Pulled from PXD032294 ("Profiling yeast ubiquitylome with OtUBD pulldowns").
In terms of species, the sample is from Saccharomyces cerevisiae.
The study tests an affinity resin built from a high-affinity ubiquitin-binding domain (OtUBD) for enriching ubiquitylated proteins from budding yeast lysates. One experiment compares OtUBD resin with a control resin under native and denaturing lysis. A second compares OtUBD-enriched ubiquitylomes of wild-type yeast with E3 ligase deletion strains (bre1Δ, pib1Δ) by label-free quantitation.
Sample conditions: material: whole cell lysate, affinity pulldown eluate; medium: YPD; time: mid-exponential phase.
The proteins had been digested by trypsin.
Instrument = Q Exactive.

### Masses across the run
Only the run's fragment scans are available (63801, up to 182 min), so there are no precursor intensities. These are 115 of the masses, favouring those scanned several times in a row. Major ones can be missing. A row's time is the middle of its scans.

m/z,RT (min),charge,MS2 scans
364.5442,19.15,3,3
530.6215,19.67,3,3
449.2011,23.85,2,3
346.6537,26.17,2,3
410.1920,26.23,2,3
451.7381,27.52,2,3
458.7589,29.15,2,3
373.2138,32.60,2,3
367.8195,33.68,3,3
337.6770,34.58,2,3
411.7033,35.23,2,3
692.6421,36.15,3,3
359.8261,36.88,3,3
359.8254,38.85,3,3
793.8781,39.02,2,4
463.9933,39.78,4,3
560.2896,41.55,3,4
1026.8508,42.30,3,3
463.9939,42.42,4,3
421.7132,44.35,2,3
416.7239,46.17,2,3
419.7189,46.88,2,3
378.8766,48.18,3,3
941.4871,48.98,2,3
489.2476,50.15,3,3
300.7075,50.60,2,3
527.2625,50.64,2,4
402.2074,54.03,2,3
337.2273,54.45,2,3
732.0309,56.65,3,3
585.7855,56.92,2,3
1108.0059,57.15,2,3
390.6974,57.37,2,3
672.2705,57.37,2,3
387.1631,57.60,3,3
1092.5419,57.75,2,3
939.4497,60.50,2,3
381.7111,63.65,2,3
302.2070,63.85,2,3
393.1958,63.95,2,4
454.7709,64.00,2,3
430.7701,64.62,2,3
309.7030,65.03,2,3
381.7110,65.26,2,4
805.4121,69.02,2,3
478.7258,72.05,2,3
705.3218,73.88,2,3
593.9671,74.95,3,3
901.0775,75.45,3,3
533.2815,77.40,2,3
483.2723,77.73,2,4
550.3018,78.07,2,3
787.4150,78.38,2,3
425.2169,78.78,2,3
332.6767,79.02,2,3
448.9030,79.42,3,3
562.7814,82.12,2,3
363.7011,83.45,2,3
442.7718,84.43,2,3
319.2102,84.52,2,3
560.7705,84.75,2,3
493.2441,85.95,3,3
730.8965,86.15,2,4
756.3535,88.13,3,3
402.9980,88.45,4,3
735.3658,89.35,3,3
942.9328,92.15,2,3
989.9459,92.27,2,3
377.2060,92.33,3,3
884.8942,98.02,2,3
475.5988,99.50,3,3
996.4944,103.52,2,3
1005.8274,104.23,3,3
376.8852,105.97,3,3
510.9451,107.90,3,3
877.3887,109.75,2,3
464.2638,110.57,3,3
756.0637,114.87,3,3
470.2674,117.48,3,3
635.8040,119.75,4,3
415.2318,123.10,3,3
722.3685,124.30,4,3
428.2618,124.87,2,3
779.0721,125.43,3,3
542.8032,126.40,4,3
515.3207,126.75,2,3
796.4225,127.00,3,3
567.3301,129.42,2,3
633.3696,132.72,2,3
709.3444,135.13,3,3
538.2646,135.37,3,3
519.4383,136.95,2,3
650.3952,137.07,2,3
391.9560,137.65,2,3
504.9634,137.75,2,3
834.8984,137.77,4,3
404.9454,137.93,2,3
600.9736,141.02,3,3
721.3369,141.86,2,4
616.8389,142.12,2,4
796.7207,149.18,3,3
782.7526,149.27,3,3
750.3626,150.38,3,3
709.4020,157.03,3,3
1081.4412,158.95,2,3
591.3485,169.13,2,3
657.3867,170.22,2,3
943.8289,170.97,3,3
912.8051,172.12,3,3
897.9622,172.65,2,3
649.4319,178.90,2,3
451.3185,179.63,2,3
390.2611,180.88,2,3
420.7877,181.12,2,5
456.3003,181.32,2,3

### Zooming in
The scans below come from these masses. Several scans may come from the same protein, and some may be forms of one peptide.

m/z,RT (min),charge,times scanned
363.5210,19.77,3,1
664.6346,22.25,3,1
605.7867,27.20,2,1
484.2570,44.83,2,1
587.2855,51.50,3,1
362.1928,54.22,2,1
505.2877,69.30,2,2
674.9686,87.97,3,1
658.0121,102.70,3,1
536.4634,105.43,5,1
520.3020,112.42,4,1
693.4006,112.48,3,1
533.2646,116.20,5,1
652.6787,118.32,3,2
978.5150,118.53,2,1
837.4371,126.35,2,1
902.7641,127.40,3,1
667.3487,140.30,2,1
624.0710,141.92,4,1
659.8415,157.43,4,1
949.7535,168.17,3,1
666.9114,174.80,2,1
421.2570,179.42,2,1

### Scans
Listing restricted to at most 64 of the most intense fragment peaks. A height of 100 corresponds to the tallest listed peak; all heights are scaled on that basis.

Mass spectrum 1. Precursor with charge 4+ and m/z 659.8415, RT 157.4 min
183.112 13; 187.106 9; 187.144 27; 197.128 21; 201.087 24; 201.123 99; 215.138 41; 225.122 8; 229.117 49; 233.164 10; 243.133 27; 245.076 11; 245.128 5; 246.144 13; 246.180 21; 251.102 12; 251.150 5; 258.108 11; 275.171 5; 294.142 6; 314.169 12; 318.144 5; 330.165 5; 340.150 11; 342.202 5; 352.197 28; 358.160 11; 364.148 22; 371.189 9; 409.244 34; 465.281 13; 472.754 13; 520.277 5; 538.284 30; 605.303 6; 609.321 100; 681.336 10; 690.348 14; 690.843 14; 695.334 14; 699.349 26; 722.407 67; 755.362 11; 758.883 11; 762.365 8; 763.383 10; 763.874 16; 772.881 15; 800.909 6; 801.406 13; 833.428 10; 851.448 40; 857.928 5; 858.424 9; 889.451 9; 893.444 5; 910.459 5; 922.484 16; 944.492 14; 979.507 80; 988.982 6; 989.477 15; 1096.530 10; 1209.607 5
Identified fragments:
246.18	y(2) +VK
409.24	y(3) +Y
538.28	y(4) +E
609.32	y(5) +A
722.41	y(6) +I
851.45	y(7) +E
922.48	y(8) +A
979.51	y(9) +G
215.14	b(2) +LT
352.20	b(3) +H
465.28	b(4) +L
695.33	b(6) +DD
910.46	b(8) +SK
1096.53	b(10) +GE
1209.61	b(11) +L
605.30	b(11)^2
699.35	b(13)^2 +TS
772.88	b(14)^2 +F
857.93	b(16)^2 +LG
893.44	b(17)^2 +A
520.28	y(4)-H2O
197.13	b(2)-H2O
690.35	b(13)-H2O^2
763.87	b(14)-H2O^2
187.14	a(2)
201.09	int(AE)
201.12	int(LD-CO)
225.12	int(EL-H2O)
229.12	int(LD)
243.13	int(EL)
251.15	int(HL)
258.11	int(GAE)
314.17	int(AEI)
364.15	int(AEY)
371.19	int(LGAE)
858.42	b(16)^2 iso1
Candidate: LTHLDDSKGELTSFLGAEIAEYVK (prob. 99%)
Protein: Glutamate--cysteine ligase (GSH1, P32477)

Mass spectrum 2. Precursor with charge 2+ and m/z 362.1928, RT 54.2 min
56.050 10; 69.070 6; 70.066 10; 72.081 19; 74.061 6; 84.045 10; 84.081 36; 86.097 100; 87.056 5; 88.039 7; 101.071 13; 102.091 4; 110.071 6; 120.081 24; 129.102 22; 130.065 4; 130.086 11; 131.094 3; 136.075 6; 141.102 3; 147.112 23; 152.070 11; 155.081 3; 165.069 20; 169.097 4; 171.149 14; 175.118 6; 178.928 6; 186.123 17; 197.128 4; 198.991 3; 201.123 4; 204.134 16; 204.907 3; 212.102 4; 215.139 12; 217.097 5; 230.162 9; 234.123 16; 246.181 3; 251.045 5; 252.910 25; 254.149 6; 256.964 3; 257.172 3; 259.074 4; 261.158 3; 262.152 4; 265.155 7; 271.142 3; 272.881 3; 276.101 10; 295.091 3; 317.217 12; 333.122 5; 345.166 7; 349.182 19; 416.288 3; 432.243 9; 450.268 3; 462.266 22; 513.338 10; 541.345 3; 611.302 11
Identified fragments: nothing assigned
Candidate: unknown

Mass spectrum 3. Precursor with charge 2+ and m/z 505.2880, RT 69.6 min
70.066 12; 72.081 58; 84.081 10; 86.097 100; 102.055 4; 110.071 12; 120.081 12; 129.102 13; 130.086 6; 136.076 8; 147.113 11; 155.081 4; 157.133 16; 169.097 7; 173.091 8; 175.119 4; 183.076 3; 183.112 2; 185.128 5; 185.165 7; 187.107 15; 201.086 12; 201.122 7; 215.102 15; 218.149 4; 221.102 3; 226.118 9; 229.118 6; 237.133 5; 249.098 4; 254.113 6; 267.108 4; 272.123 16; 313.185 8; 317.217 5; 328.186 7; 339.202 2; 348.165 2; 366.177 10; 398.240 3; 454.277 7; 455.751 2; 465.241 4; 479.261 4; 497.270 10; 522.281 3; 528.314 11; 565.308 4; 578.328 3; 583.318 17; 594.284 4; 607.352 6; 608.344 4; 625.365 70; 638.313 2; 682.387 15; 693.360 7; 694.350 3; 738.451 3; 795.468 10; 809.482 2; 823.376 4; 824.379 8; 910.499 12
Identified fragments:
147.11	y(1) +K
528.31	y(5)
625.37	y(6) +P
313.19	y(6)^2
738.45	y(7) +L
809.48	y(8) +A
201.09	b(2) +EA
272.12	b(3) +A
129.10	y(1)-H2O
130.09	y(1)-NH3
608.34	y(6)-NH3
183.08	b(2)-H2O
254.11	b(3)-H2O
102.06	a(1)
173.09	a(2)
157.13	int(AL-CO)
185.13	int(AL)
479.26	int(PPLGN)
70.07	immonium P
84.08	immonium K-NH3
86.10	immonium L/I
Candidate: EAALPPLGNK (prob. 99%)
Protein: Protein NSG1 (NSG1, P38837)

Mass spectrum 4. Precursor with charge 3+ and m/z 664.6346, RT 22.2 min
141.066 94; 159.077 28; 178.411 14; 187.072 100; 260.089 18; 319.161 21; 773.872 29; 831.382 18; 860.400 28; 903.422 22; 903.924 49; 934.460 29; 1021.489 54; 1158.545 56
Identified fragments:
319.16	y(3) +GDK
934.46	y(9)
1021.49	y(10) +S
1158.55	y(11) +H
773.87	y(15)^2
831.38	y(16)^2 +D
903.42	y(18)^2 +SG
187.07	b(2) +AD
159.08	a(2)
260.09	int(DSG)
Candidate: ADSGDTSSIHSSANNTKGDK (prob. 90%)
Protein: Vacuolar protein sorting-associated protein 74 (VPS74, Q06385)

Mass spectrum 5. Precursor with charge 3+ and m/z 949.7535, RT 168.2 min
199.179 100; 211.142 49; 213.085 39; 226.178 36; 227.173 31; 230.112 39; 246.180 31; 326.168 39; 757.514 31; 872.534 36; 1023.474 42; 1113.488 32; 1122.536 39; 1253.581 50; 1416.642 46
Identified fragments:
1023.47	y(8)
1122.54	y(9) +V
1253.58	y(10) +M
1416.64	y(11) +Y
326.17	int(DPL)
Candidate: DNDPLFWGDELEYMVVDFDDKER (prob. 60%); or something else (prob. 40%)
Protein: Glutamate--cysteine ligase (GSH1, P32477), if the peptide is right

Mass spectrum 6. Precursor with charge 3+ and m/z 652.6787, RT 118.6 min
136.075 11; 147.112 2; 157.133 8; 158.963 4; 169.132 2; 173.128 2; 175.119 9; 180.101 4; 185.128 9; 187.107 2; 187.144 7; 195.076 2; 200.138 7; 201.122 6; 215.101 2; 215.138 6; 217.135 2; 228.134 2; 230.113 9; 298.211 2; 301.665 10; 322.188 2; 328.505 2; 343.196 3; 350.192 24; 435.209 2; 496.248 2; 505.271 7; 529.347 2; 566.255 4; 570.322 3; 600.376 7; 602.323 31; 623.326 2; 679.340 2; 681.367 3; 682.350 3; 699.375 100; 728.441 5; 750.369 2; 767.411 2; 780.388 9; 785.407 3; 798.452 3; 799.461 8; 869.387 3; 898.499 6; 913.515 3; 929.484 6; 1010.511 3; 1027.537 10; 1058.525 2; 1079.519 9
Identified fragments:
175.12	y(1) +R
505.27	y(5)
602.32	y(6) +P
301.67	y(6)^2
699.38	y(7) +P
350.19	y(7)^2
929.48	y(9) +MV
1058.53	y(10) +E
185.13	b(2) +AL
298.21	b(3) +L
570.32	b(6) +SNA
785.41	b(8) +SQ
898.50	b(9) +L
1027.54	b(10) +E
681.37	y(7)-H2O
682.35	y(7)-NH3
1010.51	b(10)-NH3
157.13	a(2)
173.13	int(LS-CO)
201.12	int(LS)
Candidate: ALLSNASQLEMVPPSATAR (prob. 99%)
Protein: Protein NSG1 (NSG1, P38837)

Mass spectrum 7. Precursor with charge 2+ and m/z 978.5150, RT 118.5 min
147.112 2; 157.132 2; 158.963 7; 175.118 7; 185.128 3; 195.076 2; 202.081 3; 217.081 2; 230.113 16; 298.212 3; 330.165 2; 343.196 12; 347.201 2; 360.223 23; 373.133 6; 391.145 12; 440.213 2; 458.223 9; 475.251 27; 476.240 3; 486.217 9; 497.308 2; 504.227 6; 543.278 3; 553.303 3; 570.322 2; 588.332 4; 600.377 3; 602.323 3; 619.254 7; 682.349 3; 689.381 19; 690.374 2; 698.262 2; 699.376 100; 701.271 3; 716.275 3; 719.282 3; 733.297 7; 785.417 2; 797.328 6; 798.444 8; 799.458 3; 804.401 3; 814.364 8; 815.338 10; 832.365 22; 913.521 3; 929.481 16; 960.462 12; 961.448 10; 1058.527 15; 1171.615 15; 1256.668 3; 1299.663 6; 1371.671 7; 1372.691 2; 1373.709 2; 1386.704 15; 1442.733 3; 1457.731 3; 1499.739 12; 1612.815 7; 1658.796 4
Same neutral mass as scan 6, at another charge and at about the same time. Recurring here: scan 6's b(3), b(6), b(8), y(1), y(6), y(7), y(9) and y(10).
Identified fragments:
175.12	y(1) +R
347.20	y(3) +TA
602.32	y(6) +PSA
699.38	y(7) +P
798.44	y(8) +V
929.48	y(9) +M
1058.53	y(10) +E
1171.62	y(11) +L
1299.66	y(12) +Q
1386.70	y(13) +S
1457.73	y(14) +A
1658.80	y(16) +SN
185.13	b(2) +AL
298.21	b(3) +L
570.32	b(6) +SNA
785.42	b(8) +SQ
682.35	y(7)-NH3
553.30	b(6)-NH3
157.13	a(2)
458.22	int(SQLE)
Candidate: ALLSNASQLEMVPPSATAR (prob. 99%)
Protein: Protein NSG1 (NSG1, P38837)

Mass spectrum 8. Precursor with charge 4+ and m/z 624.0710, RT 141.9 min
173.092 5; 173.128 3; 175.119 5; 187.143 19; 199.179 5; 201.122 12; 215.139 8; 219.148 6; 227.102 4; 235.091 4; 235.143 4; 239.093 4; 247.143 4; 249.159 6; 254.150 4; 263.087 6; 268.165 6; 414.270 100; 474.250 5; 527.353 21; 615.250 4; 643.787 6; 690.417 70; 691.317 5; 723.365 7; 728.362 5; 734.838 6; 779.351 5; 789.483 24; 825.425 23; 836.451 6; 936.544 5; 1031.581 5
Identified fragments:
414.27	y(4)
527.35	y(5) +L
690.42	y(6) +Y
789.48	y(7) +V
936.54	y(8) +F
615.25	b(5)
643.79	b(11)^2
235.09	b(4)-NH3^2
691.32	b(12)-H2O^2
734.84	b(13)-H2O^2
173.13	int(SL-CO)
201.12	int(SL)
219.15	int(FV-CO)
227.10	int(PE)
247.14	int(FV)
268.17	int(LPG)
Candidate: SFHNEKPETESLSAFVYLPGLK (prob. 90%)
Protein: Malate dehydrogenase, peroxisomal (MDH3, P32419)

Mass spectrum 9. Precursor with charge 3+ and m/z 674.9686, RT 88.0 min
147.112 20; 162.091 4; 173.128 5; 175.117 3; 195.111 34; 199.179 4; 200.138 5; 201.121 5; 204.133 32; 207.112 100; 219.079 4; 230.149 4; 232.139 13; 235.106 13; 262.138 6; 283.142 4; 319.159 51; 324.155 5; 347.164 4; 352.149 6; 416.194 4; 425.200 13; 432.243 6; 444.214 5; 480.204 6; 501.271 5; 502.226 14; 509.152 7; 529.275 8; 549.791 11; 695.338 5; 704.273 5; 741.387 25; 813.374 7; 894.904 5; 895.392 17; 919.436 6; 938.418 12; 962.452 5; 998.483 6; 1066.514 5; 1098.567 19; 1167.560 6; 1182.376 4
Identified fragments:
147.11	y(1) +K
262.14	y(2) +D
425.20	y(3) +Y
695.34	y(6) +GNV
938.42	y(8) +NE
1066.51	y(9) +K
1167.56	y(10) +T
813.37	y(14)^2
894.90	y(15)^2 +Y
235.11	b(2) +SF
207.11	a(2)
509.15	int(YDDD)
Candidate: SFYDDDITKNEGNVYDK (prob. 99%)
Protein: Protein NSG1 (NSG1, P38837)

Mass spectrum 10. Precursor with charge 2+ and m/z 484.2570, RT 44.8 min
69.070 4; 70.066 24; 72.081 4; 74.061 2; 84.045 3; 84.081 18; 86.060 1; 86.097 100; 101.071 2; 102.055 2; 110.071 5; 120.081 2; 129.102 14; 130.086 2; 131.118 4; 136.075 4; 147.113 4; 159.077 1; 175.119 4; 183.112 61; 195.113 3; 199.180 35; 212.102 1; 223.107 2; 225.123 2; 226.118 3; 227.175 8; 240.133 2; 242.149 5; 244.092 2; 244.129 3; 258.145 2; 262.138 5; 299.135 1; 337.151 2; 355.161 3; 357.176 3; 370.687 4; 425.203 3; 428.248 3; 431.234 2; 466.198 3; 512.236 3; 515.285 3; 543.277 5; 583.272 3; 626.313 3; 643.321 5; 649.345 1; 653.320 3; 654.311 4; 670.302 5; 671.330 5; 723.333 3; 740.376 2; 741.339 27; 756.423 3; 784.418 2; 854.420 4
Identified fragments:
147.11	y(1) +K
262.14	y(2) +D
425.20	y(3) +Y
512.24	y(4) +S
583.27	y(5) +A
670.30	y(6) +S
741.34	y(7) +A
854.42	y(8) +I
227.18	b(2) +II
129.10	y(1)-H2O
130.09	y(1)-NH3
244.13	y(2)-H2O
723.33	y(7)-H2O
199.18	a(2)
159.08	int(AS)
84.08	immonium K-NH3
86.10	immonium L/I
136.08	immonium Y
Candidate: IIASASYDK (prob. 99%)
Protein: Nucleoporin SEH1 (SEH1, P53011)

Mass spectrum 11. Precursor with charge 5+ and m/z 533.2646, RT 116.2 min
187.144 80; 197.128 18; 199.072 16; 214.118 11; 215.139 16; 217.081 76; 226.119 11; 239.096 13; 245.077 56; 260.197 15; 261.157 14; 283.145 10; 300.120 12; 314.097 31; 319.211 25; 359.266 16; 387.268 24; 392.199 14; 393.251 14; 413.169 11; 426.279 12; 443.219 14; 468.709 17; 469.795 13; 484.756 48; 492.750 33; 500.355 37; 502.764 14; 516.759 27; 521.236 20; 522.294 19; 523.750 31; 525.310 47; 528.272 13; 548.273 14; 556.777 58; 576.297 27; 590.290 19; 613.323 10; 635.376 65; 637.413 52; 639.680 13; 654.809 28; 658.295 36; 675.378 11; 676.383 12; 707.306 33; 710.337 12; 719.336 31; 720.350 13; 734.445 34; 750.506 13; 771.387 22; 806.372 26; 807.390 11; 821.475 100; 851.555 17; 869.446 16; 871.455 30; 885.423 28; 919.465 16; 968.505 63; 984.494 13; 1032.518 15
Identified fragments:
261.16	y(2) +NK
392.20	y(3) +M
521.24	y(4) +E
658.30	y(5) +H
771.39	y(6) +L
885.42	y(7) +N
443.22	y(7)^2
984.49	y(8) +V
492.75	y(8)^2
528.27	y(9)^2 +A
556.78	y(10)^2 +G
613.32	y(11)^2 +L
217.08	b(2) +TD
869.45	b(8)
1032.52	b(9) +Y
516.76	b(9)^2
590.29	b(10)^2 +F
654.81	b(11)^2 +E
719.34	b(12)^2 +E
548.27	y(10)-NH3^2
807.39	y(14)-NH3^2
199.07	b(2)-H2O
710.34	b(12)-H2O^2
Candidate: TDKDGRPVYFEELGAVNLHEMNK (prob. 99%)
Protein: SEC14 cytosolic factor (SEC14, P24280)

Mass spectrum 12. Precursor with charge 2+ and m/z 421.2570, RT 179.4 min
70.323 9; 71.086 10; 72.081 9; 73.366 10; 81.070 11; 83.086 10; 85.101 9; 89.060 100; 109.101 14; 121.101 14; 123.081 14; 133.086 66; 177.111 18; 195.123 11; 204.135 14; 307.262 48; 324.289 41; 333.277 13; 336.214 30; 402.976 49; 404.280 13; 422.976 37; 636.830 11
Identified fragments: nothing assigned
Candidate: not identified

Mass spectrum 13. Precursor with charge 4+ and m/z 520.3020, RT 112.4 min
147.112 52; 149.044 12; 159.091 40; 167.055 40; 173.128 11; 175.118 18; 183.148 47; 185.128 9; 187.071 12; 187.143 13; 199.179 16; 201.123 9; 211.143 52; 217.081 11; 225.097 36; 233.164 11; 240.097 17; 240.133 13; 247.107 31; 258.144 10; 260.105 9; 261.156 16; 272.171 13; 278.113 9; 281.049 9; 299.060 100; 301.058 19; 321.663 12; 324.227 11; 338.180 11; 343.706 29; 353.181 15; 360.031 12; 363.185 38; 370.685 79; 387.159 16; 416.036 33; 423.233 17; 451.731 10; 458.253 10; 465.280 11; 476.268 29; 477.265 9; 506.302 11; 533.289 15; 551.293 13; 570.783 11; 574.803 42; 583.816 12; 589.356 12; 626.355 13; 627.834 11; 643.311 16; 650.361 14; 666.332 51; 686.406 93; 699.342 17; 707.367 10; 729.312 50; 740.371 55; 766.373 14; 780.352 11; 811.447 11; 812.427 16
Identified fragments:
147.11	y(1) +K
363.19	y(3) +TD
476.27	y(4) +I
589.36	y(5) +I
686.41	y(6) +P
343.71	y(6)^2
533.29	b(11)^2
583.82	b(12)^2 +T
458.25	y(4)-H2O
211.14	b(2)-NH3
574.80	b(12)-H2O^2
324.23	int(IIP)
Candidate: KVTVIGGHSGETIIPIITDK (prob. 90%)
Protein: Malate dehydrogenase, peroxisomal (MDH3, P32419)

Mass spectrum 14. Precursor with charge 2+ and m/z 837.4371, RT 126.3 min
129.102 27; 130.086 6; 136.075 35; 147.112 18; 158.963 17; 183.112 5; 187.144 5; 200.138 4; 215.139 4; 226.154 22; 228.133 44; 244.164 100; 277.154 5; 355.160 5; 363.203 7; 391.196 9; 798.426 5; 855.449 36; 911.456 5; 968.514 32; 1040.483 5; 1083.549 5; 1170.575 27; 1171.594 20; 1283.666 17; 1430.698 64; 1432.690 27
Identified fragments:
147.11	y(1) +K
244.16	y(2) +P
798.43	y(6)
855.45	y(7) +G
1083.55	y(9) +DI
1170.58	y(10) +S
1283.67	y(11) +L
228.13	b(3) +GGL
391.20	b(4) +Y
1430.70	b(13)
129.10	y(1)-H2O
130.09	y(1)-NH3
226.15	y(2)-H2O
200.14	a(3)
363.20	a(4)
277.15	int(LY)
136.08	immonium Y
Candidate: GGLYLSDIGPWRDPK (prob. 99%)
Protein: SEC14 cytosolic factor (SEC14, P24280)

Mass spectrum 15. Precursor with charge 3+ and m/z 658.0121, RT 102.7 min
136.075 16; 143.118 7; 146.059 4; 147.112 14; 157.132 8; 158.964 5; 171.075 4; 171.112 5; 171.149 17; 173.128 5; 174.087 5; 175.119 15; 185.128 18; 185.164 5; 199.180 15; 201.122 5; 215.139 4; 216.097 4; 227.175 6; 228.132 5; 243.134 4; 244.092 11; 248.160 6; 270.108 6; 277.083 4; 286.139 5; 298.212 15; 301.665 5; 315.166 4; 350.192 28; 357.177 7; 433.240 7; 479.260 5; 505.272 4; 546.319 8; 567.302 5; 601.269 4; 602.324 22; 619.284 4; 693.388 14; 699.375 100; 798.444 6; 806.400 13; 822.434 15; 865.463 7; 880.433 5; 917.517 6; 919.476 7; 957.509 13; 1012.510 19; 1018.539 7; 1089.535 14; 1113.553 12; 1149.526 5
Relative to scan 7, this peptide measures about 16.00 Da heavier. Shared peaks include that scan's b(2), b(3), y(1), y(6), y(7) and y(8).
Identified fragments:
175.12	y(1) +R
505.27	y(5)
602.32	y(6) +P
301.67	y(6)^2
699.38	y(7) +P
350.19	y(7)^2
798.44	y(8) +V
185.13	b(2) +AL
298.21	b(3) +L
157.13	a(2)
315.17	int(LSN)
357.18	int(PSAT)
Candidate: ALLSNASQLEM[Oxidation]VPPSATAR (prob. 90%)
Protein: Protein NSG1 (NSG1, P38837)

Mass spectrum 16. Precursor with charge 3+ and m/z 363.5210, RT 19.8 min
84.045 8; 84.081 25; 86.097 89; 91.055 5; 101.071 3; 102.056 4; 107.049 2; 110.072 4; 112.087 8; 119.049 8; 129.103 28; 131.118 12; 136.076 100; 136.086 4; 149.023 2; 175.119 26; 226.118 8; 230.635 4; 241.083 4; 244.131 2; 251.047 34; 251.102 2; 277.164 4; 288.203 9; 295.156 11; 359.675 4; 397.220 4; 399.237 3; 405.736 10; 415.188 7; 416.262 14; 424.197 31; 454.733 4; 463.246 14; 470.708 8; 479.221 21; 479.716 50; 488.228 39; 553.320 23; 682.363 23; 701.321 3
Identified fragments:
175.12	y(1) +R
288.20	y(2) +I
416.26	y(3) +Q
553.32	y(4) +H
277.16	y(4)^2
682.36	y(5) +E
405.74	y(6)^2 +K
463.25	y(7)^2 +D
399.24	y(3)-NH3
397.22	y(6)-NH3^2
454.73	y(7)-NH3^2
251.10	a(2)
244.13	int(DK)
84.05	immonium E-H2O
84.08	immonium K-NH3
86.10	immonium L/I
101.07	immonium Q
102.06	immonium E
110.07	immonium H
112.09	immonium R-NH3
136.08	immonium Y
Candidate: YDKEHQIR (prob. 99%)
Protein: Phosphomannomutase (SEC53, P07283)

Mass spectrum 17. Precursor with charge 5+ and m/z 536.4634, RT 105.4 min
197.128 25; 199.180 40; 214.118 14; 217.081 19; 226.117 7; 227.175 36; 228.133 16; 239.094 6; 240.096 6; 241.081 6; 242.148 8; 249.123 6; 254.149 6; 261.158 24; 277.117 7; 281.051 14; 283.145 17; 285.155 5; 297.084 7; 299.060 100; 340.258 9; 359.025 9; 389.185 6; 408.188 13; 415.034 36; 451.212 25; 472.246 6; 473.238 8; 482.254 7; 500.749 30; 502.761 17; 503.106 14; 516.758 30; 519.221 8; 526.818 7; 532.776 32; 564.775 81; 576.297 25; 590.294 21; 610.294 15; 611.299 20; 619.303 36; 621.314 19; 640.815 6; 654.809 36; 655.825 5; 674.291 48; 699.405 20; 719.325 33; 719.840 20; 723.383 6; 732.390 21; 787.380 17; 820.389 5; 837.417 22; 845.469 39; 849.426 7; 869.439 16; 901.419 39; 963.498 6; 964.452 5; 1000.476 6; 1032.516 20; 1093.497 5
Compared with scan 11, this peptide measures about 15.99 Da heavier. The peaks in common include scan 11's b(2), b(8), b(9), b(9)^2, b(10)^2, b(11)^2, b(12)^2 and y(2). Moved by the same mass, divided by the ion's charge: scan 11's y(3) to 408.19, y(5) to 674.29, y(6) to 787.38, y(7) to 901.42, y(7)^2 to 451.21.
Identified fragments:
261.16	y(2) +NK
408.19	y(3) +M[Oxidation]
674.29	y(5) +HE
787.38	y(6) +L
901.42	y(7) +N
451.21	y(7)^2
1000.48	y(8) +V
500.75	y(8)^2
564.78	y(10)^2 +GA
621.31	y(11)^2 +L
217.08	b(2) +TD
869.44	b(8)
1032.52	b(9) +Y
516.76	b(9)^2
590.29	b(10)^2 +F
654.81	b(11)^2 +E
719.33	b(12)^2 +E
519.22	y(4)-H2O
610.29	y(5)-CH4SO
837.42	y(7)-CH4SO
532.78	y(10)-CH4SO^2
228.13	int(GAV)
242.15	int(LGA)
285.16	int(AVN)
Candidate: TDKDGRPVYFEELGAVNLHEM[Oxidation]NK (prob. 99%)
Protein: SEC14 cytosolic factor (SEC14, P24280)

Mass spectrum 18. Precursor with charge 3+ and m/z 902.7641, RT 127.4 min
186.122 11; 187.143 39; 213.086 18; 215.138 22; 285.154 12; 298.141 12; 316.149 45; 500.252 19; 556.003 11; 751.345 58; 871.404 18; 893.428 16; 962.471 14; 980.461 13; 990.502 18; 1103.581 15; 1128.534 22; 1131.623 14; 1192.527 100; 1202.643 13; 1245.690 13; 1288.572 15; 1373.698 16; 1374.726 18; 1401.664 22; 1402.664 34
Identified fragments:
893.43	y(7)
980.46	y(8) +S
1192.53	y(10) +PD
215.14	b(2) +IT
1288.57	b(12)
1401.66	b(13) +L
1128.53	y(10)-CH4SO
187.14	a(2)
1402.66	b(13) iso1
Candidate: ITSQASSAEHEFLIPDSASWQM[Oxidation]VR (prob. 90%)
Protein: Putative Xaa-Pro aminopeptidase FRA1 (FRA1, Q07825)

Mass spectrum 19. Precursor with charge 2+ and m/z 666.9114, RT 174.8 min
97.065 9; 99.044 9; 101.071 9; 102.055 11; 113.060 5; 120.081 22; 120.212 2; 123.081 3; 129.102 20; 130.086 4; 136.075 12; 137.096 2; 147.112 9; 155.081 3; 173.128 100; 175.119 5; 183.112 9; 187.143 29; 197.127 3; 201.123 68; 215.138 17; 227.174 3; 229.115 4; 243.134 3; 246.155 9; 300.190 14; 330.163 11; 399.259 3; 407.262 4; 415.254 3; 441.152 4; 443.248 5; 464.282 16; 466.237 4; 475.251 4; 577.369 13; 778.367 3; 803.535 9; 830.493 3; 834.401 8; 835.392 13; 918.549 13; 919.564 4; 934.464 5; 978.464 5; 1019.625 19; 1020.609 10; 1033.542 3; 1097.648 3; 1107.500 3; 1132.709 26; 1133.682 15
Identified fragments:
147.11	y(1) +K
407.26	y(3) +FL
464.28	y(4) +G
577.37	y(5) +L
803.54	y(7) +LI
918.55	y(8) +D
1019.63	y(9) +T
1132.71	y(10) +L
201.12	b(2) +TV
415.25	b(4) +LT
129.10	y(1)-H2O
130.09	y(1)-NH3
183.11	b(2)-H2O
173.13	a(2)
187.14	int(LT-CO)
197.13	int(LT-H2O)
215.14	int(LT)
227.17	int(LI)
229.12	int(DL)
330.16	int(LTD)
443.25	int(LTDL)
120.08	immonium F
Candidate: TVLTDLILGFLK (prob. 99%)
Protein: Probable ATP-dependent RNA helicase DHR2 (DHR2, P36009)

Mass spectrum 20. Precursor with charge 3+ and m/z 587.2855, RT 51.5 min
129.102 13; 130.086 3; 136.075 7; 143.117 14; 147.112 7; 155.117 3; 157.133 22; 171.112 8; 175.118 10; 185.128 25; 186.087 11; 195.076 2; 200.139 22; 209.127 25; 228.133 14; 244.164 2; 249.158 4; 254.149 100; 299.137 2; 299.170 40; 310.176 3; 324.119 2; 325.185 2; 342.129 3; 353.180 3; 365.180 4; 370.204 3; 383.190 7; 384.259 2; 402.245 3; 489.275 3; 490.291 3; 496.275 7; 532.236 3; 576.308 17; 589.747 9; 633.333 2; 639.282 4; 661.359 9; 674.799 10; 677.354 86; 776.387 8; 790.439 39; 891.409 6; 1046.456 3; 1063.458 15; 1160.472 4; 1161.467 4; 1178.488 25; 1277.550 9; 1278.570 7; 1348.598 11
Identified fragments:
147.11	y(1) +K
490.29	y(4) +TNK
661.36	y(6) +NG
776.39	y(7) +D
891.41	y(8) +D
1063.46	y(10) +GD
532.24	y(10)^2
1178.49	y(11) +D
589.75	y(11)^2
1277.55	y(12) +V
639.28	y(12)^2
1348.60	y(13) +A
674.80	y(13)^2
185.13	b(2) +IA
299.17	b(3) +N
129.10	y(1)-H2O
130.09	y(1)-NH3
1160.47	y(11)-H2O
1161.47	y(11)-NH3
157.13	a(2)
370.20	int(ANIA)
Candidate: IANIAVDGDDDNGTNKK (prob. 99%)
Protein: Vacuolar protein sorting-associated protein 74 (VPS74, Q06385)

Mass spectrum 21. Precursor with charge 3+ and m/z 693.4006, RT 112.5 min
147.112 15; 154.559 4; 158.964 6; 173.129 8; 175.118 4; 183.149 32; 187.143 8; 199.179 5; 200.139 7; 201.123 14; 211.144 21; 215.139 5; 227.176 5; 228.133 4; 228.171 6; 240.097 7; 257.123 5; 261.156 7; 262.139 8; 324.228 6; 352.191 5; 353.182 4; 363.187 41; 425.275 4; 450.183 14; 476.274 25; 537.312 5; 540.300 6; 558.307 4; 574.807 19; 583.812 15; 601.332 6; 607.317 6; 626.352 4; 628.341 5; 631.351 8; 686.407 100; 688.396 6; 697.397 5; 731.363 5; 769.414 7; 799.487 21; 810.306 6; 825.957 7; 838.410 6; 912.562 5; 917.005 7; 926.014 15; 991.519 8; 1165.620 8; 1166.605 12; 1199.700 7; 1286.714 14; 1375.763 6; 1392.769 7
The same neutral mass as scan 13, at another charge and at about the same time. Recurring here: scan 13's b(12)^2, y(1), y(3), y(4) and y(6).
Identified fragments:
147.11	y(1) +K
262.14	y(2) +D
363.19	y(3) +T
476.27	y(4) +I
686.41	y(6) +PI
799.49	y(7) +I
912.56	y(8) +I
1199.70	y(11) +GET
1286.71	y(12) +S
769.41	y(15)^2 +GGH
825.96	y(16)^2 +I
926.01	y(18)^2 +TV
228.17	b(2) +KV
1166.61	b(12)
583.81	b(12)^2
1392.77	b(14) +II
917.01	y(18)-H2O^2
211.14	b(2)-NH3
574.81	b(12)-H2O^2
631.35	b(13)-H2O^2
1375.76	b(14)-NH3
173.13	int(VT-CO)
187.14	int(TI-CO)
199.18	int(II-CO)
201.12	int(VT)
215.14	int(TI)
227.18	int(II)
228.13	int(IGG)
324.23	int(IIP)
425.28	int(TIIP)
540.30	int(PIITD)
Candidate: KVTVIGGHSGETIIPIITDK (prob. 99%)
Protein: Malate dehydrogenase, peroxisomal (MDH3, P32419)

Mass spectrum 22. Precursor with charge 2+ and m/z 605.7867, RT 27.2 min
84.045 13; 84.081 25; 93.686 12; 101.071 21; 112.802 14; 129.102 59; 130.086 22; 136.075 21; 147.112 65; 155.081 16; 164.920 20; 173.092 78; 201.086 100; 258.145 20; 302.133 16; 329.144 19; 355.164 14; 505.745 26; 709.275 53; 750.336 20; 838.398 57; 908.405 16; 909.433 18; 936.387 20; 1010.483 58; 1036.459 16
Identified fragments: nothing assigned
Candidate: no confident match

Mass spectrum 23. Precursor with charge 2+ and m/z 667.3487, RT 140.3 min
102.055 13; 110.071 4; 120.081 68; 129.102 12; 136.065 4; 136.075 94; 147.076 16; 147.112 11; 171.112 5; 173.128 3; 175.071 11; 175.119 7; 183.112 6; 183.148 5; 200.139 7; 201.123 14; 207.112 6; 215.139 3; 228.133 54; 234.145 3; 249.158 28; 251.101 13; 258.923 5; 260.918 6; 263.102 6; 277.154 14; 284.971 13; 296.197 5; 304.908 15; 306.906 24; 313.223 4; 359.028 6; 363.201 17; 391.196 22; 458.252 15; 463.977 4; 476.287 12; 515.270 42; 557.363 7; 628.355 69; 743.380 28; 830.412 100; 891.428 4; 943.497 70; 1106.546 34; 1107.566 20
Against scan 14, this peptide measures about 340.18 Da lighter. Recurring here: scan 14's b(3) and b(4). Moved by the same mass: scan 14's y(6) to 458.25 (y(3) here), y(7) to 515.27 (y(4) here), y(9) to 743.38 (y(6) here), y(10) to 830.41 (y(7) here), y(11) to 943.50 (y(8) here).
Identified fragments:
175.12	y(1) +R
458.25	y(3) +PW
515.27	y(4) +G
628.36	y(5) +I
743.38	y(6) +D
830.41	y(7) +S
943.50	y(8) +L
228.13	b(3) +GGL
391.20	b(4) +Y
200.14	a(3)
363.20	a(4)
171.11	int(GL)
173.13	int(LS-CO)
183.11	int(LS-H2O)
201.12	int(LS)
249.16	int(LY-CO)
277.15	int(LY)
136.08	immonium Y
Candidate: GGLYLSDIGPWR (prob. 99%)
Protein: SEC14 cytosolic factor (SEC14, P24280)

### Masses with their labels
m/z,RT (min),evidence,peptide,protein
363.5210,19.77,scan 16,YDKEHQIR,SEC53
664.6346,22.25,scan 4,ADSGDTSSIHSSANNTKGDK,VPS74
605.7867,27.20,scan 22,unknown,-
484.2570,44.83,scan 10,IIASASYDK,SEH1
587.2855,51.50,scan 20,IANIAVDGDDDNGTNKK,VPS74
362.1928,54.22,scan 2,unknown,-
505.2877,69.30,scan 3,EAALPPLGNK,NSG1
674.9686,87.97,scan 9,SFYDDDITKNEGNVYDK,NSG1
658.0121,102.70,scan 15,ALLSNASQLEM[Oxidation]VPPSATAR,NSG1
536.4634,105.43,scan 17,TDKDGRPVYFEELGAVNLHEM[Oxidation]NK,SEC14
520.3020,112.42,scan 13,KVTVIGGHSGETIIPIITDK,MDH3
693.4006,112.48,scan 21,KVTVIGGHSGETIIPIITDK,MDH3
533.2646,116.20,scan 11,TDKDGRPVYFEELGAVNLHEMNK,SEC14
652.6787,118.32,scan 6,ALLSNASQLEMVPPSATAR,NSG1
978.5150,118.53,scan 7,ALLSNASQLEMVPPSATAR,NSG1
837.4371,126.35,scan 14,GGLYLSDIGPWRDPK,SEC14
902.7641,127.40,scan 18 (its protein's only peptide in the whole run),ITSQASSAEHEFLIPDSASWQM[Oxidation]VR,FRA1 (rests on one peptide)
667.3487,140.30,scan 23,GGLYLSDIGPWR,SEC14
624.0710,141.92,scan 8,SFHNEKPETESLSAFVYLPGLK,MDH3
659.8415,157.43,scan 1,LTHLDDSKGELTSFLGAEIAEYVK,GSH1
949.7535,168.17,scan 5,DNDPLFWGDELEYMVVDFDDKER (uncertain),"GSH1, if the peptide is right"
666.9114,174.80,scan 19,TVLTDLILGFLK,DHR2
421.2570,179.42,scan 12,unknown,-

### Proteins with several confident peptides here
- Scans 3, 6, 7, 9 and 15: 3 peptides of Protein NSG1 (NSG1, P38837). These scans cover residues 25-34 and 53-88 of its 291 residues.
- Scans 4 and 20: 2 peptides of Vacuolar protein sorting-associated protein 74 (VPS74, Q06385). These scans cover residues 12-48 of its 345 residues.
- Scans 8, 13 and 21: 2 peptides of Malate dehydrogenase, peroxisomal (MDH3, P32419). These scans cover residues 180-199 and 251-272 of its 343 residues.
- Scans 11, 14, 17 and 23: 3 peptides of SEC14 cytosolic factor (SEC14, P24280). These scans cover residues 114-136 and 275-289 of its 304 residues.